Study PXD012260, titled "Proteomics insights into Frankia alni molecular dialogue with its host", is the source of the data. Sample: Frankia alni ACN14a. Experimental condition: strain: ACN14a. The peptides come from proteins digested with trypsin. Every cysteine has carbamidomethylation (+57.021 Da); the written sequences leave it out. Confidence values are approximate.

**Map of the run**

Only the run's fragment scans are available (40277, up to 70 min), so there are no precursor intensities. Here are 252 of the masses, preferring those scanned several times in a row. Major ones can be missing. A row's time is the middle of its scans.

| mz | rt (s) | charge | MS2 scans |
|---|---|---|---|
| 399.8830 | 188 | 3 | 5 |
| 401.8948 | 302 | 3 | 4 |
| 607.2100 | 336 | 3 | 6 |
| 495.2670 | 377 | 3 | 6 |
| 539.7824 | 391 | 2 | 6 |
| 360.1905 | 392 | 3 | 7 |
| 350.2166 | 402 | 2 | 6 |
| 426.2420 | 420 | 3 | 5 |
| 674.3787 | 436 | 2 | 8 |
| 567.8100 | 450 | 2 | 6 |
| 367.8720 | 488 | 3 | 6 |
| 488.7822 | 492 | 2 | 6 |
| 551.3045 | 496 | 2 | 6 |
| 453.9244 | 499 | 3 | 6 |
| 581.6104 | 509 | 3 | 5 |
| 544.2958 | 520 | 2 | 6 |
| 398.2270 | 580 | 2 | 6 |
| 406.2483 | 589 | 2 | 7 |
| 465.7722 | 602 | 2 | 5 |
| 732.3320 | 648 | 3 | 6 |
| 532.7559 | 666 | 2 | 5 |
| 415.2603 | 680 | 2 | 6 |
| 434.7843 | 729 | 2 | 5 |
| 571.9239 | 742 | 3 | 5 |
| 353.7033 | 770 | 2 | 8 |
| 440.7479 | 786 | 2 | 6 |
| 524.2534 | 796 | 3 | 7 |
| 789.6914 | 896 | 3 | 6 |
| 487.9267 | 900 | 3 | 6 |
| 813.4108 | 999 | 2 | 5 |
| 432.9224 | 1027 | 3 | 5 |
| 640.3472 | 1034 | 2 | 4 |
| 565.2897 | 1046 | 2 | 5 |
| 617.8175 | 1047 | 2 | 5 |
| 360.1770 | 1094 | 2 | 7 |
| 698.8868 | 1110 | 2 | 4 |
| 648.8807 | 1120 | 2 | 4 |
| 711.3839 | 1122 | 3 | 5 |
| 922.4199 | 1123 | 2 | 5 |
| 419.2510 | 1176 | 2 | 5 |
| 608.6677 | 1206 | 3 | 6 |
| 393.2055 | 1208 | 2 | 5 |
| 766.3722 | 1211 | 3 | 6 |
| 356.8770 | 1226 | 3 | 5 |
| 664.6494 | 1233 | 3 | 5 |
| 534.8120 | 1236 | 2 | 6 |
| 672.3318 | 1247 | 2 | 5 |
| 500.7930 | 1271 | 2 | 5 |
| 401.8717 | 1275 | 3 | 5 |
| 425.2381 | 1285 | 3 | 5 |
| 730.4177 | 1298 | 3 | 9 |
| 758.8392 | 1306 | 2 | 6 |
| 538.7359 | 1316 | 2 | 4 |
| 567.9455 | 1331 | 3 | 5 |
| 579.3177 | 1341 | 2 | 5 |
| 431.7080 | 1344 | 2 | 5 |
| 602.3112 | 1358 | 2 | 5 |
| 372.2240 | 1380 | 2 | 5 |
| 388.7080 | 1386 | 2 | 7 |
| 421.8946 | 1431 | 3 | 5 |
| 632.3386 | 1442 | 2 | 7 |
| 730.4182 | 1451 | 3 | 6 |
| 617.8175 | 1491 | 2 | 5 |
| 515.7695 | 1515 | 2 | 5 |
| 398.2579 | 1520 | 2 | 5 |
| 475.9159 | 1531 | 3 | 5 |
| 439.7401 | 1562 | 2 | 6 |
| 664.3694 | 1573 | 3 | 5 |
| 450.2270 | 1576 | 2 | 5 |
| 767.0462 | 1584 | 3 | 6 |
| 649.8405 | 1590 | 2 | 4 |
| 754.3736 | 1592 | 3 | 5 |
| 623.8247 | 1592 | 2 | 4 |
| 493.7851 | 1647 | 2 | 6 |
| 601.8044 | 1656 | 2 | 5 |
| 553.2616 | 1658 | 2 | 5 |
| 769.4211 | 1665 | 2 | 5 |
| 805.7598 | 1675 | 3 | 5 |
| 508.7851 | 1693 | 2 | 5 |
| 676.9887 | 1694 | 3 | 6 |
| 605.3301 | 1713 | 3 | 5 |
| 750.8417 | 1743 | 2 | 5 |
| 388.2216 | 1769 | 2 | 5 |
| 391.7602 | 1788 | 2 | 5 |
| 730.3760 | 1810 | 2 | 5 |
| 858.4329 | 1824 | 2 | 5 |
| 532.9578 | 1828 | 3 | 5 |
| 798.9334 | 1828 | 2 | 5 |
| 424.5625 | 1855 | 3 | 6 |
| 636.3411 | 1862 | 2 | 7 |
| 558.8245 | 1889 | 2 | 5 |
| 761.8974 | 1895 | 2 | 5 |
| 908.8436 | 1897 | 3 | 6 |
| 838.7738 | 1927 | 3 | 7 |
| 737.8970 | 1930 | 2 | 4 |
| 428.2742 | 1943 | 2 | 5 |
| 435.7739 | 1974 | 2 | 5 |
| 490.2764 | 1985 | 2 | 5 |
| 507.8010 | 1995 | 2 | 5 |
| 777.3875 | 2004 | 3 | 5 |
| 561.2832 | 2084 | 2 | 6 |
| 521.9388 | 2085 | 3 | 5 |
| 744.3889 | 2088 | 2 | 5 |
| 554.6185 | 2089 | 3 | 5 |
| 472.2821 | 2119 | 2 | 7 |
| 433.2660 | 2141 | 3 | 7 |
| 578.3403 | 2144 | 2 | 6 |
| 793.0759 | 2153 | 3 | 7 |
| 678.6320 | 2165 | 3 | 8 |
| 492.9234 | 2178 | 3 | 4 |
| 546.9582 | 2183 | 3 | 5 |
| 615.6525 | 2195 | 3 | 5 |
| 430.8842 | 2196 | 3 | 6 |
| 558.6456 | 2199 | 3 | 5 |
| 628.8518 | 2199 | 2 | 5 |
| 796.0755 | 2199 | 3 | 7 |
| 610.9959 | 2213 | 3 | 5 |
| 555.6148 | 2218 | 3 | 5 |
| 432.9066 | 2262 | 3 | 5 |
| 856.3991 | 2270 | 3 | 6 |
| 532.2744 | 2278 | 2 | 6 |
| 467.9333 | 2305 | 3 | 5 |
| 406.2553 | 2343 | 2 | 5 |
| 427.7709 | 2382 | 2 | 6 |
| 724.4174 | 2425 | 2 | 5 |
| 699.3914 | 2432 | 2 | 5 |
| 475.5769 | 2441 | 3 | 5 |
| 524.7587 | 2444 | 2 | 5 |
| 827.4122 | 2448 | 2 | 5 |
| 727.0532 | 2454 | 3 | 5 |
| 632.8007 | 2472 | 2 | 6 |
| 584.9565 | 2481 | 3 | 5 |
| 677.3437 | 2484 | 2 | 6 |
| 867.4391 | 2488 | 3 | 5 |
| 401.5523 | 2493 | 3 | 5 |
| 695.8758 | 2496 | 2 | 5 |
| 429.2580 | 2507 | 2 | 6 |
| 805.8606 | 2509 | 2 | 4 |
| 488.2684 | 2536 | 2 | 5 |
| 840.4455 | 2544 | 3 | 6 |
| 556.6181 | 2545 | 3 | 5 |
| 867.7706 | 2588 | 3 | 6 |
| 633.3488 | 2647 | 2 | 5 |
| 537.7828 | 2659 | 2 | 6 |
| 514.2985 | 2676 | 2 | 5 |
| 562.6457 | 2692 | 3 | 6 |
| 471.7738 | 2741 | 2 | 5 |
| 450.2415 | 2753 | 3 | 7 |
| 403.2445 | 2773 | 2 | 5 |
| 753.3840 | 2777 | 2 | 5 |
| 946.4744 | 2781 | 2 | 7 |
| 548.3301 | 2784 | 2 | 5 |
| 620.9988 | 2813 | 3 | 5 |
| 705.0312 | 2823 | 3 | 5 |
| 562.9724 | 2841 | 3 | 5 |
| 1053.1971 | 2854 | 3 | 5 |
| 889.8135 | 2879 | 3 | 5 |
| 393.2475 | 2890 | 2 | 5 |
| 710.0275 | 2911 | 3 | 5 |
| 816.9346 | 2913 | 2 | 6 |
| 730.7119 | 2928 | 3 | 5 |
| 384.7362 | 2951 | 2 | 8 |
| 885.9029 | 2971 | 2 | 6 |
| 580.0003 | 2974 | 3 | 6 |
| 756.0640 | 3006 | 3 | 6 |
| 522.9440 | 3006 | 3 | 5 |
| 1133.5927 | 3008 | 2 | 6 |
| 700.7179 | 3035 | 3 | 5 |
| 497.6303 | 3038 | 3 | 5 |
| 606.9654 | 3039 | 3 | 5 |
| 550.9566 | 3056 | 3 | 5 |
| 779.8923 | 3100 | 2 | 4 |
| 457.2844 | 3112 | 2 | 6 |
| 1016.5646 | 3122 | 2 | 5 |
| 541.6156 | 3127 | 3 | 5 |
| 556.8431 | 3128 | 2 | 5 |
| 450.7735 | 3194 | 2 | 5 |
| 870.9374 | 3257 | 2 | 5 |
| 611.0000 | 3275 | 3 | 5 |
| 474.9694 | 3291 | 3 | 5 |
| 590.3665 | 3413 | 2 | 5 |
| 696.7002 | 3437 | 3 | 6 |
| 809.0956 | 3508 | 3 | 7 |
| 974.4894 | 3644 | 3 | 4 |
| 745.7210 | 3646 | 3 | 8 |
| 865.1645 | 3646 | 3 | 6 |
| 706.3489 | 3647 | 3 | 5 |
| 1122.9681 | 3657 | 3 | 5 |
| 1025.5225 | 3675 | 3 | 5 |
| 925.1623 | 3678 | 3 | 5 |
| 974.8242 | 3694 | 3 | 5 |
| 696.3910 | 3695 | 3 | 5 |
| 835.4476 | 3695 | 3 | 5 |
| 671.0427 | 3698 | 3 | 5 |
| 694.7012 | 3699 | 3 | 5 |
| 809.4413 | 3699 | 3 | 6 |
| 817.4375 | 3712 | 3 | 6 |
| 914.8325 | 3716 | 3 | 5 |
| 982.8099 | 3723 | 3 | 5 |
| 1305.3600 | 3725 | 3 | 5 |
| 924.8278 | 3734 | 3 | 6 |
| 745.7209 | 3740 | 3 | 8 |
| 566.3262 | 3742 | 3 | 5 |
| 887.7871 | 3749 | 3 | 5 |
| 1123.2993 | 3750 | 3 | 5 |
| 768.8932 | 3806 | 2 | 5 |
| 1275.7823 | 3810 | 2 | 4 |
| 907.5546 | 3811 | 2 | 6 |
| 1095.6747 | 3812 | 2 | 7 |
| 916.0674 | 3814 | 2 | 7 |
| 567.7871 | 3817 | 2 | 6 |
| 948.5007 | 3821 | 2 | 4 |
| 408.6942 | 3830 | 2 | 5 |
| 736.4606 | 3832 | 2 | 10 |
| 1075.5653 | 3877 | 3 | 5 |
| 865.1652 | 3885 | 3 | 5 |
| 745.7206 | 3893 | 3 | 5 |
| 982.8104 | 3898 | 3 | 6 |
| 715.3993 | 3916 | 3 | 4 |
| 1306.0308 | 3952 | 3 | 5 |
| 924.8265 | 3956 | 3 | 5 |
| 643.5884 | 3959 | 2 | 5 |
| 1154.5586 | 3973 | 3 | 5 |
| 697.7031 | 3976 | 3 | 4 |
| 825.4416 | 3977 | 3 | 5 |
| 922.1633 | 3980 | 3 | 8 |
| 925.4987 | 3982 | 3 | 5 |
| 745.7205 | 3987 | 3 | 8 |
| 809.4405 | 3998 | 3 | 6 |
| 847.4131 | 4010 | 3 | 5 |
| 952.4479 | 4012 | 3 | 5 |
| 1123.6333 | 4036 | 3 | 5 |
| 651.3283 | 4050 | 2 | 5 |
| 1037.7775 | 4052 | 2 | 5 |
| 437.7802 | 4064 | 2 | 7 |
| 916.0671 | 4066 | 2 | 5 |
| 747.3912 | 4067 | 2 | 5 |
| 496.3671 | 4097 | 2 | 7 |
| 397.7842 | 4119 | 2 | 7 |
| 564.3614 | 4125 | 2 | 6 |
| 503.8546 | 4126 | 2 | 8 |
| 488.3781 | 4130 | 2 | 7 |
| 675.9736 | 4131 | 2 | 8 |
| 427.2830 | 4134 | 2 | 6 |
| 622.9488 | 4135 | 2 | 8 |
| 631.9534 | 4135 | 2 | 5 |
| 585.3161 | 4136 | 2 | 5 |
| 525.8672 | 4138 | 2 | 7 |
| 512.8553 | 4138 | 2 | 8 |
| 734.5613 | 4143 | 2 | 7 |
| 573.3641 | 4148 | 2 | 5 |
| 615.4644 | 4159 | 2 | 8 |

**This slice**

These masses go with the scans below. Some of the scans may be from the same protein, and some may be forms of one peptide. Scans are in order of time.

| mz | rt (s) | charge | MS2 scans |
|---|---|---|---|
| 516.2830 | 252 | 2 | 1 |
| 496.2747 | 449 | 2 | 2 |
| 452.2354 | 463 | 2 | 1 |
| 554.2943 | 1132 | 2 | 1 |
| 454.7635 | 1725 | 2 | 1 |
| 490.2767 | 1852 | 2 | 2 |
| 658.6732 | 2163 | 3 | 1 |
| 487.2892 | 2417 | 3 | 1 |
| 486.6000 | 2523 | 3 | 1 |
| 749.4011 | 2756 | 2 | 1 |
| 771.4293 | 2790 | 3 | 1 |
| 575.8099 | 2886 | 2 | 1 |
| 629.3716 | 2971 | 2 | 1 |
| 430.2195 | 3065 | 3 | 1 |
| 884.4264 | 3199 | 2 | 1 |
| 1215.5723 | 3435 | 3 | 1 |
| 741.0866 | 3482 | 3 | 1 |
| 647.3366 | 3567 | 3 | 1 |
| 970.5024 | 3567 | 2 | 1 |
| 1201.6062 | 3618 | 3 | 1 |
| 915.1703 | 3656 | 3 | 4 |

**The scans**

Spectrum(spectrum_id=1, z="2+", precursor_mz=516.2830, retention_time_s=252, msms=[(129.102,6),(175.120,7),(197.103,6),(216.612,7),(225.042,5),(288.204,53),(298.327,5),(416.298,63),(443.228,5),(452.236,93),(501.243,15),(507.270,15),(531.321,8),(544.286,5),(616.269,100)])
Best match: GRTADDIRK (0.90)
Protein: Pyridoxamine 5'-phosphate oxidase N-terminal domain-containing protein (FRAAL4255, Q0RHX6)
Peak annotations: 129.102 (y1-18); 197.103 (b2-17); 416.298 (y3); 443.228 (b8^2+); 501.243 (b5); 507.270 (precursor-18^2+); 531.321 (y4); 616.269 (b6)

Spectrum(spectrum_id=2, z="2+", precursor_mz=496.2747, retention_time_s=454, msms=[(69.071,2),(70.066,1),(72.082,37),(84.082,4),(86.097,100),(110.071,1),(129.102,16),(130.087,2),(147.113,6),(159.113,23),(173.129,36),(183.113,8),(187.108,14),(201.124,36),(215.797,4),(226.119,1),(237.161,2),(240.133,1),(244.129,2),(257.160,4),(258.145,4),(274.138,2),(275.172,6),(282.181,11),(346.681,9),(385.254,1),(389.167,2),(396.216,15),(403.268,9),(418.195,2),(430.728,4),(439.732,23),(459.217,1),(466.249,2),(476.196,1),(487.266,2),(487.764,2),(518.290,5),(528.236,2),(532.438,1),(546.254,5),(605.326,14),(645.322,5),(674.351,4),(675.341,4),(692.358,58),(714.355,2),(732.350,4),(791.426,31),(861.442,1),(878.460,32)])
Best match: ISVSSDKQK (0.99)
Protein: Pyridoxamine 5'-phosphate oxidase N-terminal domain-containing protein (FRAAL4255, Q0RHX6)
Peak annotations: 72.082 (immonium V); 84.082 (immonium K-17); 86.097 (immonium L/I); 129.102 (y1-18); 130.087 (y1-17); 147.113 (y1); 159.113 (internal SV-28); 173.129 (a2); 183.113 (b2-18); 187.108 (internal SV); 201.124 (b2); 244.129 (internal DK); 257.160 (y2-18); 258.145 (y2-17); 274.138 (internal SVS); 275.172 (y2); 282.181 (b3-18); 346.681 (y6^2+); 385.254 (y3-18); 389.167 (internal VSSD); 396.216 (y7^2+); 403.268 (y3); 418.195 (internal SSDK); 430.728 (y8-18^2+); 439.732 (y8^2+); 459.217 (internal SDKQ); 487.266 (precursor-18^2+); 487.764 (precursor-17^2+); 518.290 (y4); 605.326 (y5); 674.351 (y6-18); 692.358 (y6); 791.426 (y7); 861.442 (y8-17); 878.460 (y8)

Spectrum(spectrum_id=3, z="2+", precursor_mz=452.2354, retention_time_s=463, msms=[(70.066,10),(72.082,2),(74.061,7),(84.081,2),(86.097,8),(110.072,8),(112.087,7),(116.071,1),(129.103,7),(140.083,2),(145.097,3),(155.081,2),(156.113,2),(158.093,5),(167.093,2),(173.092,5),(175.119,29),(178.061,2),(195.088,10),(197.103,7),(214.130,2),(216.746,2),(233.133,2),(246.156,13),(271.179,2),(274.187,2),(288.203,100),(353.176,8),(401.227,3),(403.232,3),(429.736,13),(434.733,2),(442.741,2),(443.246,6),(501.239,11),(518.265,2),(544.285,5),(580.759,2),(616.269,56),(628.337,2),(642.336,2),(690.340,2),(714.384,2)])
Against scan 1, the neutral mass is about 128.10 Da lighter. The peaks in common include that scan's b5 and b6. Shifted by that mass: that scan's y3 to 288.203 (y2 here), y4 to 403.232 (y3 here).
Best match: GRTADDIR (0.99)
Protein: Pyridoxamine 5'-phosphate oxidase N-terminal domain-containing protein (FRAAL4255, Q0RHX6)
Peak annotations: 74.061 (immonium T); 86.097 (immonium L/I); 112.087 (immonium R-17); 145.097 (internal TA-28); 155.081 (internal TA-18); 158.093 (y1-17); 173.092 (internal TA); 175.119 (y1); 197.103 (b2-17); 214.130 (b2); 271.179 (y2-17); 288.203 (y2); 403.232 (y3); 501.239 (b5); 518.265 (y4); 616.269 (b6); 690.340 (y6)

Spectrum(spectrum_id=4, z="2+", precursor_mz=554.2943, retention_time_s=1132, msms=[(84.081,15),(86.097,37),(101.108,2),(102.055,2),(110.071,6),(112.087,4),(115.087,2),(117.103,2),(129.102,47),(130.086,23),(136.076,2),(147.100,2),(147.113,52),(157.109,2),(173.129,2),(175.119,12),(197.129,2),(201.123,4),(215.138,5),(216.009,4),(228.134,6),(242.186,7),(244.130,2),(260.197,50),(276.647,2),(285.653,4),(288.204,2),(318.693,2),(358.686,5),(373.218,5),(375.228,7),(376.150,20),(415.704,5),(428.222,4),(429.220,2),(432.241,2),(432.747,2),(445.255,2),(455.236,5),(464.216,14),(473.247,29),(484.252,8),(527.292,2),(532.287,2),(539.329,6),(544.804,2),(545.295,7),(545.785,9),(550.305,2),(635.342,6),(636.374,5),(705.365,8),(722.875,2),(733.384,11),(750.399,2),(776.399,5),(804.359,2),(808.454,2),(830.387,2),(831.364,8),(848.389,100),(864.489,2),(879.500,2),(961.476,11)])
Best match: RGSATPYDLK (0.99)
Protein: PadR family transcriptional regulator (FRAAL6216, Q0RCI5)
Peak annotations: 84.081 (immonium K-17); 86.097 (immonium L/I); 101.108 (immonium K); 112.087 (immonium R-17); 129.102 (y1-18); 130.086 (y1-17); 136.076 (immonium Y); 147.113 (y1); 242.186 (y2-18); 260.197 (y2); 276.647 (b6-18^2+); 285.653 (b6^2+); 375.228 (y3); 376.150 (internal PYD); 445.255 (a5); 455.236 (b5-18); 473.247 (b5); 545.785 (precursor-17^2+); 635.342 (y5); 830.387 (b8-18); 831.364 (b8-17); 848.389 (b8); 961.476 (b9)

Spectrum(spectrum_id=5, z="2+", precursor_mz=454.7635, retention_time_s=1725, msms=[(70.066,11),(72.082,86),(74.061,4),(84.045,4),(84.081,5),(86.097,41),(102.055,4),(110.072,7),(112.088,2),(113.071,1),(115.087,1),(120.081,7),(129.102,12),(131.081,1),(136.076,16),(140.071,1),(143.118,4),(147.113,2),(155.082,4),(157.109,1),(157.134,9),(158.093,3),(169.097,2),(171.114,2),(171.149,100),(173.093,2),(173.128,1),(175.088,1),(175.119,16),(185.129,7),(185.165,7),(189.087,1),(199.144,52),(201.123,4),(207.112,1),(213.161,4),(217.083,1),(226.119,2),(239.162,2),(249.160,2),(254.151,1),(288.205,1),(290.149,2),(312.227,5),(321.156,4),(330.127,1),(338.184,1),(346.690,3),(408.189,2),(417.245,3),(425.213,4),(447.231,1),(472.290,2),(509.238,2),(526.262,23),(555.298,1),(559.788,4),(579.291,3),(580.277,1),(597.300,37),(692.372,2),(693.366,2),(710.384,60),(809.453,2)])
Best match: VVLATSYR (0.99)
Protein: Nucleotide phosphorylase (FRAAL1255, Q0RRA4)
Peak annotations: 72.082 (immonium V); 74.061 (immonium T); 86.097 (immonium L/I); 112.088 (immonium R-17); 136.076 (immonium Y); 155.082 (internal AT-18); 157.109 (y1-18); 157.134 (internal LA-28); 158.093 (y1-17); 171.149 (a2); 173.093 (internal AT); 175.119 (y1); 185.129 (internal LA); 185.165 (internal VL-28); 189.087 (internal TS); 199.144 (b2); 213.161 (internal VL); 290.149 (y5-18^2+); 312.227 (b3); 321.156 (y2-17); 338.184 (y2); 346.690 (y6-18^2+); 408.189 (y3-17); 425.213 (y3); 509.238 (y4-17); 526.262 (y4); 579.291 (y5-18); 580.277 (y5-17); 597.300 (y5); 692.372 (y6-18); 710.384 (y6); 809.453 (y7)

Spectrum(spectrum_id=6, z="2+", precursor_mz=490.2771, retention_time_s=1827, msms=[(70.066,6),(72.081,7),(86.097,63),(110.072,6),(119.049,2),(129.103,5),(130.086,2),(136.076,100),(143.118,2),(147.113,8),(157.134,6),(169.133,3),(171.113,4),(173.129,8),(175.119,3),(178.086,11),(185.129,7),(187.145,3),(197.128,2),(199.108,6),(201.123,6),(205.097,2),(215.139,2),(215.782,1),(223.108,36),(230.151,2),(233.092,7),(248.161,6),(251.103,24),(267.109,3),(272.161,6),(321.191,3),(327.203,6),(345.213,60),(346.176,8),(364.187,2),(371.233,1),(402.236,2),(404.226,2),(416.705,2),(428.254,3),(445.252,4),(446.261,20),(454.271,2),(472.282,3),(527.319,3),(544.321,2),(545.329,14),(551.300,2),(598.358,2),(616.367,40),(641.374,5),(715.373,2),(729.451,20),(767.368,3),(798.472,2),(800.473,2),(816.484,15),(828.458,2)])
Best match: YSIAVTPTK (0.99)
Protein: Pyridoxamine 5'-phosphate oxidase N-terminal domain-containing protein (FRAAL4255, Q0RHX6)
Peak annotations: 70.066 (immonium P); 72.081 (immonium V); 86.097 (immonium L/I); 129.103 (y1-18); 130.086 (y1-17); 136.076 (immonium Y); 143.118 (internal AV-28); 147.113 (y1); 157.134 (internal IA-28); 171.113 (internal AV); 173.129 (internal SI-28); 185.129 (internal IA); 199.108 (internal TP); 201.123 (internal SI); 223.108 (a2); 230.151 (y2-18); 233.092 (b2-18); 248.161 (y2); 251.103 (b2); 272.161 (internal SIA); 327.203 (y3-18); 345.213 (y3); 346.176 (b3-18); 364.187 (b3); 428.254 (y4-18); 446.261 (y4); 527.319 (y5-18); 545.329 (y5); 598.358 (y6-18); 616.367 (y6); 729.451 (y7); 798.472 (y8-18); 816.484 (y8)

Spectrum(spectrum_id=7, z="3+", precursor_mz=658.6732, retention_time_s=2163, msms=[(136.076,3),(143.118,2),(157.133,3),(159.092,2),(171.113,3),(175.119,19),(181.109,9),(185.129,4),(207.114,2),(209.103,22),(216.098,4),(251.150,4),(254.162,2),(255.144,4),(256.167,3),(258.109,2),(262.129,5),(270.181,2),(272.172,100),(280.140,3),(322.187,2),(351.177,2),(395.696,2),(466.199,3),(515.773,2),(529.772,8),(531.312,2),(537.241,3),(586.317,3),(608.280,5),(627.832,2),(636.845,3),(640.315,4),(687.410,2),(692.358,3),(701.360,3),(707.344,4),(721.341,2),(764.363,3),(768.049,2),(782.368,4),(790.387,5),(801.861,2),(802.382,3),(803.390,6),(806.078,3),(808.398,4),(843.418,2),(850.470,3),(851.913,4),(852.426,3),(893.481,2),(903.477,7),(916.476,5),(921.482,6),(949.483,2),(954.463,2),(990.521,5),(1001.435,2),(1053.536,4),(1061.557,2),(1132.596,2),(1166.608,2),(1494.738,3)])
Best match: HAAADAAVTLHLTEVSDPR (0.99)
Protein: Nucleotide phosphorylase (FRAAL1255, Q0RRA4)
Peak annotations: 143.118 (internal AV-28); 171.113 (internal AV); 175.119 (y1); 181.109 (a2); 209.103 (b2); 251.150 (internal LH); 254.162 (y2-18); 255.144 (y2-17); 258.109 (internal AAD); 262.129 (b3-18); 272.172 (y2); 280.140 (b3); 351.177 (b4); 395.696 (b9-18^2+); 466.199 (b5); 529.772 (b11^2+); 537.241 (b6); 586.317 (b12^2+); 608.280 (b7); 627.832 (b13-18^2+); 636.845 (b13^2+); 692.358 (b14-18^2+); 701.360 (b14^2+); 707.344 (b8); 790.387 (b9-18); 803.390 (y7); 808.398 (b9); 851.913 (b17^2+); 893.481 (a10); 903.477 (b10-18); 916.476 (y8); 921.482 (b10); 1053.536 (y9); 1166.608 (y10)

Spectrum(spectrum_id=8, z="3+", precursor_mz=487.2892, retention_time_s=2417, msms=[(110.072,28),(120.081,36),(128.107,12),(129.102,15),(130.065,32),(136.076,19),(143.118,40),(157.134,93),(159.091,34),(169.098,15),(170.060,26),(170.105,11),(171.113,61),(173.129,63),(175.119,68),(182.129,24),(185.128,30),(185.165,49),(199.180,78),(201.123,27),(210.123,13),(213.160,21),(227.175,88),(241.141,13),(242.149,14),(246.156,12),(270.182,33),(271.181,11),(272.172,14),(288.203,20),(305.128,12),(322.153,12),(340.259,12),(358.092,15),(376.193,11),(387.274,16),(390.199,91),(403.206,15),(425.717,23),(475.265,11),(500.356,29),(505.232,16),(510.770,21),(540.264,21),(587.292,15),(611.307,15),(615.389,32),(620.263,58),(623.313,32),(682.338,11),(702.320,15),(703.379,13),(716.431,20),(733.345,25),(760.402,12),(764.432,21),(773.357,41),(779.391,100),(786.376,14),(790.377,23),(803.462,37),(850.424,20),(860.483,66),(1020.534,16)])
Best match: ILIVGLAPAAHGGNR isolated at M+1 (0.99)
Protein: Type-5 uracil-DNA glycosylase (udgB, Q0RCH2)
Peak annotations: 110.072 (immonium H); 175.119 (y1); 199.180 (a2); 227.175 (b2); 242.149 (internal GLA); 270.182 (internal IVG); 340.259 (b3); 390.199 (y8^2+); 403.206 (y4); 425.717 (y9^2+); 510.770 (y11^2+); 540.264 (y5); 611.307 (y6); 682.338 (y7); 779.391 (y8); 850.424 (y9); 1020.534 (y11)

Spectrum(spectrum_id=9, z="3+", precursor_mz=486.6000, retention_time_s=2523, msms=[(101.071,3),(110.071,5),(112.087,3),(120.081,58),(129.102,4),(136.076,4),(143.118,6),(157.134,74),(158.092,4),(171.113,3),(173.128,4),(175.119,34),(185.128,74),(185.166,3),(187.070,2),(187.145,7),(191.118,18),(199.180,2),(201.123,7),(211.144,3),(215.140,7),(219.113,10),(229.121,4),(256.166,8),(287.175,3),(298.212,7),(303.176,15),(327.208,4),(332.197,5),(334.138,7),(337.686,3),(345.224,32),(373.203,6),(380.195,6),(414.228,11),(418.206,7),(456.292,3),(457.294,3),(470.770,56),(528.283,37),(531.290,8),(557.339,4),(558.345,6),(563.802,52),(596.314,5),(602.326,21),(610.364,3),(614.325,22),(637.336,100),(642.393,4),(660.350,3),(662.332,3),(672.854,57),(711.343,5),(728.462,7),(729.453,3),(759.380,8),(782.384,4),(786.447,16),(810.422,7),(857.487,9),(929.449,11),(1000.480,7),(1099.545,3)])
Best match: LAFADLGRPGDVAR (0.99)
Protein: PadR family transcriptional regulator (FRAAL6216, Q0RCI5)
Peak annotations: 112.087 (immonium R-17); 120.081 (immonium F); 143.118 (internal LG-28); 157.134 (a2); 158.092 (y1-17); 171.113 (internal LG); 175.119 (y1); 185.128 (b2); 187.070 (internal AD); 191.118 (internal AF-28); 219.113 (internal AF); 332.197 (b3); 334.138 (internal FAD); 345.224 (y3); 414.228 (y8^2+); 470.770 (y9^2+); 528.283 (y10^2+); 563.802 (y11^2+); 596.314 (y6-18); 614.325 (y6); 637.336 (y12^2+); 672.854 (y13^2+); 810.422 (y8-17)
Another precursor seems to contribute: IALAALDAGR [z=2] - 298.212 (b3); 303.176 (y3); 418.206 (y4); 531.290 (y5); 602.326 (y6); 786.447 (y8); 857.487 (y9)

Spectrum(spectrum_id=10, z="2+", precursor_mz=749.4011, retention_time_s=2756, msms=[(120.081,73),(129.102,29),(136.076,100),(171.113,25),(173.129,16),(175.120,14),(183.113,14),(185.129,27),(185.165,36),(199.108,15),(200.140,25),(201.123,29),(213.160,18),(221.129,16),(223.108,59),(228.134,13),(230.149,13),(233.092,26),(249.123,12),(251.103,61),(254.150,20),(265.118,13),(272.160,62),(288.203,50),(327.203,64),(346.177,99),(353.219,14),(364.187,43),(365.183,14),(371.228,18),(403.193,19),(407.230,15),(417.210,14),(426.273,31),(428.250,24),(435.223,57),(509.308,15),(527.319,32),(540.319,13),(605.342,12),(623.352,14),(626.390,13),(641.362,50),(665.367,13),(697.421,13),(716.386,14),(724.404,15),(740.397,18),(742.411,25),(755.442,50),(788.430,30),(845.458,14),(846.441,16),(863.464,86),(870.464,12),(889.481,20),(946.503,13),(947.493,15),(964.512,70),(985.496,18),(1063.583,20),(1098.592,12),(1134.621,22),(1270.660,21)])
Compared with scan 6, this peptide measures about 518.25 Da heavier. The peaks in common include scan 6's b2 and b3. Moved by the same mass: scan 6's y1 to 665.367 (y6 here), y3 to 863.464 (y8 here), y4 to 964.512 (y9 here), y5 to 1063.583 (y10 here), y6 to 1134.621 (y11 here).
Best match: YSIAVTPTKVNTFG (0.99)
Protein: Pyridoxamine 5'-phosphate oxidase N-terminal domain-containing protein (FRAAL4255, Q0RHX6)
Peak annotations: 120.081 (immonium F); 136.076 (immonium Y); 171.113 (internal AV); 173.129 (internal SI-28); 183.113 (internal SI-18); 185.129 (internal IA); 199.108 (internal TP); 201.123 (internal SI); 221.129 (internal TF-28); 223.108 (y2); 230.149 (internal TK); 233.092 (b2-18); 249.123 (internal TF); 251.103 (b2); 254.150 (internal SIA-18); 272.160 (internal SIA); 327.203 (internal PTK); 346.177 (b3-18); 364.187 (b3); 371.228 (internal SIAV); 407.230 (a4); 417.210 (b4-18); 426.273 (internal PTKV); 428.250 (internal TPTK); 435.223 (b4); 540.319 (internal PTKVN); 641.362 (internal PTKVNT); 665.367 (y6); 740.397 (precursor-18^2+); 845.458 (y8-18); 846.441 (y8-17); 863.464 (y8); 946.503 (y9-18); 947.493 (y9-17); 964.512 (y9); 1063.583 (y10); 1134.621 (y11)

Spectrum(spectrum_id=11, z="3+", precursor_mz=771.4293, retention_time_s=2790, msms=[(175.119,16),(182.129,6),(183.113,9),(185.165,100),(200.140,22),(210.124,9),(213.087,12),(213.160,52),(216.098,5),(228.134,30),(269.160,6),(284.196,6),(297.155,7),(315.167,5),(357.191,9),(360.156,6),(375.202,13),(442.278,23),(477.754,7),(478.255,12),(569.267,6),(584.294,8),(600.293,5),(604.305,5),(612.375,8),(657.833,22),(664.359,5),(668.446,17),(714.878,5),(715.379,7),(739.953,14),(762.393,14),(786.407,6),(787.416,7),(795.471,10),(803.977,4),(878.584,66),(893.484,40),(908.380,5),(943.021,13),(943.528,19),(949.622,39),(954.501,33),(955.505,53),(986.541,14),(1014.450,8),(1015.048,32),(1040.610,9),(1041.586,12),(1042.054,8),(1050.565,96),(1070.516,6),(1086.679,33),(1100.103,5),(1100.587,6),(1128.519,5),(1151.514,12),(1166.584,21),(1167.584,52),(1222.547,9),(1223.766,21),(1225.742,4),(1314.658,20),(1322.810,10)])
Best match: no peptide assigned
Part of the spectrum fits: QVFPDPAASADGPLR [z=2] - 175.119 (y1); 228.134 (b2); 375.202 (b3); 442.278 (y4); 786.407 (y8); 954.501 (y10); 1166.584 (y12)

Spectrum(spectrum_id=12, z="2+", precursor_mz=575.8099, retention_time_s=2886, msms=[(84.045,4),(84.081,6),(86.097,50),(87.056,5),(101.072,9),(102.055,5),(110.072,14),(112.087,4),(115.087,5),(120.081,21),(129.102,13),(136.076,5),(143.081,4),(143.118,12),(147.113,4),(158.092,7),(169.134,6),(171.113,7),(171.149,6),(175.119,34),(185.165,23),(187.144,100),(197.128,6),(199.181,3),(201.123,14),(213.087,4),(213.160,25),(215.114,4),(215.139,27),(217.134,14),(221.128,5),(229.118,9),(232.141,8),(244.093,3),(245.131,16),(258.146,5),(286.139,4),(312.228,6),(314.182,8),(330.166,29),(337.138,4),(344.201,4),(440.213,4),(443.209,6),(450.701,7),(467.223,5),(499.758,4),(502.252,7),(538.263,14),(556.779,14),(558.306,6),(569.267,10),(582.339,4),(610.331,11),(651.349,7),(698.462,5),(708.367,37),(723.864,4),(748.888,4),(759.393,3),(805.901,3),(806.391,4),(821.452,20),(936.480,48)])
Best match: TLDLGLAYER (0.99)
Protein: PadR family transcriptional regulator (FRAAL6216, Q0RCI5)
Peak annotations: 84.045 (immonium E-18); 86.097 (immonium L/I); 102.055 (immonium E); 112.087 (immonium R-17); 136.076 (immonium Y); 143.118 (internal LG-28); 158.092 (y1-17); 171.113 (internal LG); 175.119 (y1); 187.144 (a2); 197.128 (b2-18); 201.123 (internal LD-28); 215.139 (b2); 229.118 (internal LD); 286.139 (internal DLG); 330.166 (b3); 467.223 (y3); 538.263 (y4); 651.349 (y5); 708.367 (y6); 821.452 (y7); 936.480 (y8)

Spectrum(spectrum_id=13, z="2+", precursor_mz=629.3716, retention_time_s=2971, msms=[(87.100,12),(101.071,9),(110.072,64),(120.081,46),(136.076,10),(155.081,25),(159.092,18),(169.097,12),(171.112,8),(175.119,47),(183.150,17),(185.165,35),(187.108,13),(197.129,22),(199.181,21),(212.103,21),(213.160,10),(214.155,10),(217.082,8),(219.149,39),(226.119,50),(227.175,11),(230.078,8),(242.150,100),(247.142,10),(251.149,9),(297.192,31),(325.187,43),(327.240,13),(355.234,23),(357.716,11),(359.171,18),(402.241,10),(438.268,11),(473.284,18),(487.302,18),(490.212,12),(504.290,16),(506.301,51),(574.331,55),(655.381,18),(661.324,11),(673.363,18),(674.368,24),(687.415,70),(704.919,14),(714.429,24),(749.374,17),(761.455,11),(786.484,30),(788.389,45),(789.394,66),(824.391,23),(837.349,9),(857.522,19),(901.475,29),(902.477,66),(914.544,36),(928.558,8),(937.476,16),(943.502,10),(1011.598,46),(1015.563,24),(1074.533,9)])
Best match: VFPGAVLTAGAVR (0.99)
Protein: Nucleotide phosphorylase (FRAAL1255, Q0RRA4)
Peak annotations: 120.081 (immonium F); 175.119 (y1); 219.149 (a2); 226.119 (internal PGA); 247.142 (b2); 325.187 (internal PGAV); 438.268 (internal PGAVL); 473.284 (y5); 506.301 (y11^2+); 574.331 (y6); 687.415 (y7); 786.484 (y8); 857.522 (y9); 914.544 (y10); 1011.598 (y11)

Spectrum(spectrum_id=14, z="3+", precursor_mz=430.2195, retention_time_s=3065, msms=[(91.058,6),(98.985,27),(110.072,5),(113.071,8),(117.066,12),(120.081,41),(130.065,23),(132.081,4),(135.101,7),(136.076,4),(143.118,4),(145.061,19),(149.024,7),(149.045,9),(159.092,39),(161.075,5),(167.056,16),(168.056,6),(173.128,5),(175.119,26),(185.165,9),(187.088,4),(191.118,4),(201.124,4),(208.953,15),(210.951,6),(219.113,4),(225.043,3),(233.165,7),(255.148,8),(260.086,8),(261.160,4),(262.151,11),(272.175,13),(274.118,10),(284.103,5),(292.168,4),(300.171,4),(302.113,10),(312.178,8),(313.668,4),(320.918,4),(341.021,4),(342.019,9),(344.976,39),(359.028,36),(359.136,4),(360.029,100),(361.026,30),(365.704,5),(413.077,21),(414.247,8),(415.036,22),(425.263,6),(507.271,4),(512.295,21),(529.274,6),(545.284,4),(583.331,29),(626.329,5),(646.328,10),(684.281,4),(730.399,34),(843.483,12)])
Best match: SGDWLFASLHR (0.99)
Protein: Type-5 uracil-DNA glycosylase (udgB, Q0RCH2)
Peak annotations: 110.072 (immonium H); 117.066 (a2); 120.081 (immonium F); 145.061 (b2); 159.092 (immonium W); 175.119 (y1); 260.086 (b3); 292.168 (y5^2+); 312.178 (y2); 359.136 (internal GDW); 365.704 (y6^2+); 425.263 (y3); 512.295 (y4); 583.331 (y5); 730.399 (y6); 843.483 (y7)

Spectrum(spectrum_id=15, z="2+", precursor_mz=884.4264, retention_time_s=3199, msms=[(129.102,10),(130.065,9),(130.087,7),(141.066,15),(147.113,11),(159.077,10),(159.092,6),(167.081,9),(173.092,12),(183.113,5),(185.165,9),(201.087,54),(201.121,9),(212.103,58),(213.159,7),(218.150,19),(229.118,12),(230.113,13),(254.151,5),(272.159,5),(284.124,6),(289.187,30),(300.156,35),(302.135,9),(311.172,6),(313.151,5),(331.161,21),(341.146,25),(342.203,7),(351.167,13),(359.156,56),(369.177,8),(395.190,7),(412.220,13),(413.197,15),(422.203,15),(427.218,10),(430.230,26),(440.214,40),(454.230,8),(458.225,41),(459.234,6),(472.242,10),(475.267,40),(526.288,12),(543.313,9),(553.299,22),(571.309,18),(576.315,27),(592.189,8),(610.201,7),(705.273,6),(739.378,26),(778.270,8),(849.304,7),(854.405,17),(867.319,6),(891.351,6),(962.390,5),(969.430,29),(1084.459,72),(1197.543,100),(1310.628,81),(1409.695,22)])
Best match: GTAEVILDDDYTWAAK (0.99)
Protein: Pyridoxamine 5'-phosphate oxidase N-terminal domain-containing protein (FRAAL4255, Q0RHX6)
Peak annotations: 129.102 (y1-18); 130.087 (y1-17); 141.066 (b2-18); 147.113 (y1); 159.077 (b2); 159.092 (immonium W); 173.092 (internal TA); 185.165 (internal VI-28); 201.087 (internal AE); 201.121 (y2-17); 212.103 (b3-18); 213.159 (internal VI); 218.150 (y2); 229.118 (internal EV); 230.113 (b3); 272.159 (y3-17); 284.124 (internal TAE-18); 289.187 (y3); 300.156 (internal AEV); 302.135 (internal TAE); 331.161 (a4); 341.146 (b4-18); 342.203 (internal EVI); 359.156 (b4); 430.230 (a5); 440.214 (b5-18); 458.225 (b5); 475.267 (y4); 543.313 (a6); 553.299 (b6-18); 571.309 (b6); 576.315 (y5); 739.378 (y6); 854.405 (y7); 969.430 (y8); 1084.459 (y9); 1197.543 (y10); 1310.628 (y11); 1409.695 (y12)

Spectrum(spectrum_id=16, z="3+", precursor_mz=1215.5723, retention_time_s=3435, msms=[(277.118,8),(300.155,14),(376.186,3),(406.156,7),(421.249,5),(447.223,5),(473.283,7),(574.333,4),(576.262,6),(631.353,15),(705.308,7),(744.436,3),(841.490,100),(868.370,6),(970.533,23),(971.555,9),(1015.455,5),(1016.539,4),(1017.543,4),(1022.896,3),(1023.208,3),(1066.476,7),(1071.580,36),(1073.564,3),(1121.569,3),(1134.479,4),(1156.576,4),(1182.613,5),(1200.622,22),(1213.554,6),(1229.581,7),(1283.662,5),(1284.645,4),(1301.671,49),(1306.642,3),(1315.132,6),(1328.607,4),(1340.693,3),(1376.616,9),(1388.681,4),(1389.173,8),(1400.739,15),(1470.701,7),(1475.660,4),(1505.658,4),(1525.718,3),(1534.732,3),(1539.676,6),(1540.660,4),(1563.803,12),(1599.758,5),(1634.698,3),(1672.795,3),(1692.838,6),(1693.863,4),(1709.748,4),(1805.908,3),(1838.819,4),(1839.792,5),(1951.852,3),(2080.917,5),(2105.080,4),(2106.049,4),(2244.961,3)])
Best match: AEVFEEYFGDGSAHGLELEYVTETEPLGTGGAIR isolated at M+1 (0.99)
Protein: Nucleotide phosphorylase (FRAAL1255, Q0RRA4)
Peak annotations: 277.118 (internal FE); 300.155 (b3); 376.186 (internal EVF); 421.249 (y9^2+); 447.223 (b4); 473.283 (y5); 574.333 (y6); 576.262 (b5); 631.353 (y7); 705.308 (b6); 744.436 (y8); 841.490 (y9); 868.370 (b7); 970.533 (y10); 1071.580 (y11); 1121.569 (y21^2+); 1182.613 (y12-18); 1200.622 (y12); 1213.554 (b22-18^2+); 1283.662 (y13-18); 1284.645 (y13-17); 1301.671 (y13); 1315.132 (y26^2+); 1388.681 (y27^2+); 1389.173 (y27^2+ 13C); 1400.739 (y14); 1525.718 (y29-18^2+); 1534.732 (y29^2+); 1563.803 (y15); 1672.795 (y31^2+); 1692.838 (y16); 1709.748 (b16); 2080.917 (b19); 2105.080 (y20)

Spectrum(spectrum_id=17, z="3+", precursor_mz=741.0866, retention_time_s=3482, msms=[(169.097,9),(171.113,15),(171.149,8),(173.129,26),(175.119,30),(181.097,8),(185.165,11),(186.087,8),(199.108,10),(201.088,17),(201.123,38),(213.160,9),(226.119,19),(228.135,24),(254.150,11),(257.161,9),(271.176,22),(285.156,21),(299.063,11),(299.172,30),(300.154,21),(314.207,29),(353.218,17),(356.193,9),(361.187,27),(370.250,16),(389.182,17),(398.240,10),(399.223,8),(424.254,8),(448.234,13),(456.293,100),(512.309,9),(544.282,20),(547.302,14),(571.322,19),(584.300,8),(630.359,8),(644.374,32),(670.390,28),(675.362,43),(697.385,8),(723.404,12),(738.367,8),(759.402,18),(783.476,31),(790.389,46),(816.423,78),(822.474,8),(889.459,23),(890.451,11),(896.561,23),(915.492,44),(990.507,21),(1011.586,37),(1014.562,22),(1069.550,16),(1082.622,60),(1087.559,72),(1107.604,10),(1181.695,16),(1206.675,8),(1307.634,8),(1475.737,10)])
Best match: EAVIGPGVVLDGVVVGDGAVIER isolated at M+1 (0.90)
Protein: Nucleotide phosphorylase (FRAAL1255, Q0RRA4)
Peak annotations: 175.119 (y1); 201.088 (b2); 228.135 (internal GAV); 254.150 (internal PGV); 300.154 (b3); 353.218 (internal PGVV); 644.374 (y6); 723.404 (b8); 759.402 (y7); 816.423 (y8); 822.474 (b9); 915.492 (y9); 1014.562 (y10); 1107.604 (b12); 1206.675 (b13)

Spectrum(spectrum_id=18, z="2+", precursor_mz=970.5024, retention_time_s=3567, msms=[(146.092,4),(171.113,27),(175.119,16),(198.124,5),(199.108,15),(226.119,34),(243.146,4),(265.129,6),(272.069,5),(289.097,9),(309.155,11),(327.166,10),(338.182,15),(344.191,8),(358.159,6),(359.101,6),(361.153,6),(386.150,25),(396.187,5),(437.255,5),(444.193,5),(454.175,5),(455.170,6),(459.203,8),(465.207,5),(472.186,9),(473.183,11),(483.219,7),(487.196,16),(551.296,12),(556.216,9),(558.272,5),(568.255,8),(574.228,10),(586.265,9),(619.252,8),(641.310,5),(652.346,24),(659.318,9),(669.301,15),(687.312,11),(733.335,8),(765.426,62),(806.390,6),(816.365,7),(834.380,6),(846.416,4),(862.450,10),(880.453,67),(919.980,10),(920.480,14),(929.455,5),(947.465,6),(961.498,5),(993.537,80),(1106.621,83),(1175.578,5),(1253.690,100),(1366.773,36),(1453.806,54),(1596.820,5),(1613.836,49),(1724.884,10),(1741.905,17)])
Best match: TPQCSLFLLDITNVYR (0.99)
Protein: Pyridoxamine 5'-phosphate oxidase N-terminal domain-containing protein (FRAAL4255, Q0RHX6)
Peak annotations: 171.113 (a2); 175.119 (y1); 198.124 (internal PQ-28); 199.108 (b2); 226.119 (internal PQ); 289.097 (internal QC); 309.155 (b3-18); 327.166 (b3); 338.182 (y2); 361.153 (internal CSL); 386.150 (internal PQC); 437.255 (y3); 459.203 (a4); 473.183 (internal PQCS); 487.196 (b4); 551.296 (y4); 556.216 (b5-18); 574.228 (b5); 586.265 (internal PQCSL); 652.346 (y5); 659.318 (a6); 669.301 (b6-18); 687.312 (b6); 733.335 (internal PQCSLF); 765.426 (y6); 806.390 (a7); 816.365 (b7-18); 834.380 (b7); 862.450 (y7-18); 880.453 (y7); 919.980 (y15^2+); 920.480 (y15^2+ 13C); 929.455 (b8-18); 947.465 (b8); 961.498 (precursor-18^2+); 993.537 (y8); 1106.621 (y9); 1175.578 (b10); 1253.690 (y10); 1366.773 (y11); 1453.806 (y12); 1596.820 (y13-17); 1613.836 (y13); 1741.905 (y14)

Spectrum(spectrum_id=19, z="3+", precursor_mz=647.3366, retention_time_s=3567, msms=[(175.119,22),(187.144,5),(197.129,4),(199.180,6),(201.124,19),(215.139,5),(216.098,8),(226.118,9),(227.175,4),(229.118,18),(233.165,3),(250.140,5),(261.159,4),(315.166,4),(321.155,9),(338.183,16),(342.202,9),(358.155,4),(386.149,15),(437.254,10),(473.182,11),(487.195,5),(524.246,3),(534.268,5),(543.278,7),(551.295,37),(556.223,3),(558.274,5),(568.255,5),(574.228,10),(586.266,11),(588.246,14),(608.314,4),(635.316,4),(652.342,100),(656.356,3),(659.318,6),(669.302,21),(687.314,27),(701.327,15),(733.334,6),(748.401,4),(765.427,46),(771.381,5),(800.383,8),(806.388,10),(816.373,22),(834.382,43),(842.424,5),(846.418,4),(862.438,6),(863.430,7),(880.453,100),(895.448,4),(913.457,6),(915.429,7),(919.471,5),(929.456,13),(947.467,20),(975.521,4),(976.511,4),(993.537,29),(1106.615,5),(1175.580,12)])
The same neutral mass as scan 18, in a different charge state and at about the same time. Recurring here: that scan's y2, y3, y4, y5, y6, y7, y8 and y9.
Best match: TPQCSLFLLDITNVYR (0.99)
Protein: Pyridoxamine 5'-phosphate oxidase N-terminal domain-containing protein (FRAAL4255, Q0RHX6)
Peak annotations: 175.119 (y1); 199.180 (internal LL-28); 201.124 (internal SL); 216.098 (internal TN); 226.118 (internal PQ); 227.175 (internal LL); 229.118 (internal LD); 233.165 (internal LF-28); 261.159 (internal LF); 315.166 (internal TNV); 321.155 (y2-17); 338.183 (y2); 342.202 (internal LLD); 386.149 (internal PQC); 437.254 (y3); 473.182 (internal PQCS); 487.195 (b4); 534.268 (y4-17); 551.295 (y4); 556.223 (b5-18); 574.228 (b5); 586.266 (internal PQCSL); 635.316 (y5-17); 652.342 (y5); 659.318 (a6); 669.302 (b6-18); 687.314 (b6); 733.334 (internal PQCSLF); 748.401 (y6-17); 765.427 (y6); 806.388 (a7); 816.373 (b7-18); 834.382 (b7); 862.438 (y7-18); 863.430 (y7-17); 880.453 (y7); 919.471 (a8); 929.456 (b8-18); 947.467 (b8); 975.521 (y8-18); 976.511 (y8-17); 993.537 (y8); 1106.615 (y9); 1175.580 (b10)
Another precursor seems to contribute: LTEAQLDAALDVLSM[Oxidation]THP [z=3] - 215.139 (b2); 543.278 (b5); 588.246 (y5); 701.327 (y6); 842.424 (b8); 915.429 (y8)

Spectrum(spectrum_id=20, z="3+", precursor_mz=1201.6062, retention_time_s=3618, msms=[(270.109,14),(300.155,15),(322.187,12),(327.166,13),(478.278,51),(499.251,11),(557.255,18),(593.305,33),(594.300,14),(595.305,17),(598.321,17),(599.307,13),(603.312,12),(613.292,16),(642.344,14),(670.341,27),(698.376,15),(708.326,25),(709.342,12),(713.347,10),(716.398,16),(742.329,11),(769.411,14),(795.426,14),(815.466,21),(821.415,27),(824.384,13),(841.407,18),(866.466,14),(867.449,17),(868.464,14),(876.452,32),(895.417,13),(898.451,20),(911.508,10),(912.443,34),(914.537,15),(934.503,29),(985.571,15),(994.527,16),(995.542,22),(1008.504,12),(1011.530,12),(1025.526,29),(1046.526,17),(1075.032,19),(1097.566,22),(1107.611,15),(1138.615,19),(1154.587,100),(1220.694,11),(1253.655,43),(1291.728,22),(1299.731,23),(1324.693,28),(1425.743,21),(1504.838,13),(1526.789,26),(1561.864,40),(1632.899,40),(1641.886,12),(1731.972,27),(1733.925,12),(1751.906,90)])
Best match: DLAQNAEVAILTTLGPDGAPQTTAVGYLLDDGVFR isolated at M+1 (0.90)
Protein: Pyridoxamine 5'-phosphate oxidase N-terminal domain-containing protein (FRAAL4255, Q0RHX6)
Peak annotations: 270.109 (internal GPD); 300.155 (b3); 322.187 (y2); 327.166 (internal PQT); 478.278 (y4); 499.251 (internal PQTTA); 593.305 (y5); 598.321 (internal PQTTAV); 613.292 (b6); 708.326 (y6); 821.415 (y7); 824.384 (b8-17); 841.407 (b8); 867.449 (y16-18^2+); 876.452 (y16^2+); 895.417 (b9-17); 912.443 (b9); 934.503 (y8); 1008.504 (b10-17); 1025.526 (b10); 1046.526 (y20^2+); 1075.032 (y21^2+); 1097.566 (y9); 1138.615 (b11); 1154.587 (y10); 1253.655 (y11); 1324.693 (y12); 1425.743 (y13); 1526.789 (y14); 1751.906 (y16)

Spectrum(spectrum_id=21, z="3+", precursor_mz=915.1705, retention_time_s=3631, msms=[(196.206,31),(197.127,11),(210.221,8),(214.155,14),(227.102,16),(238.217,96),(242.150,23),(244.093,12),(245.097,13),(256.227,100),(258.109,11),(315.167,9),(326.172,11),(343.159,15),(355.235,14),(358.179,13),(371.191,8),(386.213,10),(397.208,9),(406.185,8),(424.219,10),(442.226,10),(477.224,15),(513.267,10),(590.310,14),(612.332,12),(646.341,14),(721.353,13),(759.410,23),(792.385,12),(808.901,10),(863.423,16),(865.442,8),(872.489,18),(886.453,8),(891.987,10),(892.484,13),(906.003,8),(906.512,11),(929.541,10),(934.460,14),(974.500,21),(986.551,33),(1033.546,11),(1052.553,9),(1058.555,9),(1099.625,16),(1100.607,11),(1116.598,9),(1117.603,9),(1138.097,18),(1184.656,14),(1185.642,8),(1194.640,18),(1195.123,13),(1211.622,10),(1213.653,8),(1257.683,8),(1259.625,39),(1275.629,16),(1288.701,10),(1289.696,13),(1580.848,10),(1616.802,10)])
Best match: unknown

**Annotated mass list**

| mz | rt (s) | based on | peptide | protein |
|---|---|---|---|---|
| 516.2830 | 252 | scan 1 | GRTADDIRK | Pyridoxamine 5'-phosphate oxidase N-terminal domain-containing protein (Q0RHX6) |
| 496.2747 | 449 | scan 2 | ISVSSDKQK | Pyridoxamine 5'-phosphate oxidase N-terminal domain-containing protein (Q0RHX6) |
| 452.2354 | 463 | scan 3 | GRTADDIR | Pyridoxamine 5'-phosphate oxidase N-terminal domain-containing protein (Q0RHX6) |
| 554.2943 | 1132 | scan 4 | RGSATPYDLK | PadR family transcriptional regulator (Q0RCI5) |
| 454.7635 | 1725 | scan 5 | VVLATSYR | Nucleotide phosphorylase (Q0RRA4) |
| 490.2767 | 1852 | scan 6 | YSIAVTPTK | Pyridoxamine 5'-phosphate oxidase N-terminal domain-containing protein (Q0RHX6) |
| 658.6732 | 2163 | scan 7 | HAAADAAVTLHLTEVSDPR | Nucleotide phosphorylase (Q0RRA4) |
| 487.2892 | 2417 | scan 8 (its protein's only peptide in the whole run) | ILIVGLAPAAHGGNR isolated at M+1 | udgB (rests on one peptide) |
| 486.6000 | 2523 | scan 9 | LAFADLGRPGDVAR | PadR family transcriptional regulator (Q0RCI5) |
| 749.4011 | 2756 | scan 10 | YSIAVTPTKVNTFG | Pyridoxamine 5'-phosphate oxidase N-terminal domain-containing protein (Q0RHX6) |
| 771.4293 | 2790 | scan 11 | unknown | - |
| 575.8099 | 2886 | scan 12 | TLDLGLAYER | PadR family transcriptional regulator (Q0RCI5) |
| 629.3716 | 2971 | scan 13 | VFPGAVLTAGAVR | Nucleotide phosphorylase (Q0RRA4) |
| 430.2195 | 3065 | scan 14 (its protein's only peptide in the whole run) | SGDWLFASLHR | udgB (rests on one peptide) |
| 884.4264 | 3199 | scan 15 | GTAEVILDDDYTWAAK | Pyridoxamine 5'-phosphate oxidase N-terminal domain-containing protein (Q0RHX6) |
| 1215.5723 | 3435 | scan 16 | AEVFEEYFGDGSAHGLELEYVTETEPLGTGGAIR isolated at M+1 | Nucleotide phosphorylase (Q0RRA4) |
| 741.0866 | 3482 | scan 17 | EAVIGPGVVLDGVVVGDGAVIER isolated at M+1 | Nucleotide phosphorylase (Q0RRA4) |
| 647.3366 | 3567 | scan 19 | TPQCSLFLLDITNVYR | Pyridoxamine 5'-phosphate oxidase N-terminal domain-containing protein (Q0RHX6) |
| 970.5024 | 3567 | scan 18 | TPQCSLFLLDITNVYR | Pyridoxamine 5'-phosphate oxidase N-terminal domain-containing protein (Q0RHX6) |
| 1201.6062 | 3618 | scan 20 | DLAQNAEVAILTTLGPDGAPQTTAVGYLLDDGVFR isolated at M+1 | Pyridoxamine 5'-phosphate oxidase N-terminal domain-containing protein (Q0RHX6) |
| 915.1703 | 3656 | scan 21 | unknown | - |

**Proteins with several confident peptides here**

- Scans 1, 2, 3, 6, 10, 15, 18, 19 and 20: 8 peptides of Pyridoxamine 5'-phosphate oxidase N-terminal domain-containing protein (FRAAL4255, Q0RHX6). These scans cover residues 10-53, 60-75, 81-96, 102-110 and 119-132 of its 132 residues.
- Scans 4, 9 and 12: 3 peptides of PadR family transcriptional regulator (FRAAL6216, Q0RCI5). These scans cover residues 20-29, 106-119 and 153-162 of its 235 residues.
- Scans 5, 7, 13, 16 and 17: 5 peptides of Nucleotide phosphorylase (FRAAL1255, Q0RRA4). These scans cover residues 24-65, 99-117, 282-304 and 314-326 of its 332 residues.
- Scans 8 and 14: 2 peptides of Type-5 uracil-DNA glycosylase (udgB, Q0RCH2). These scans cover residues 95-109 and 119-129 of its 274 residues.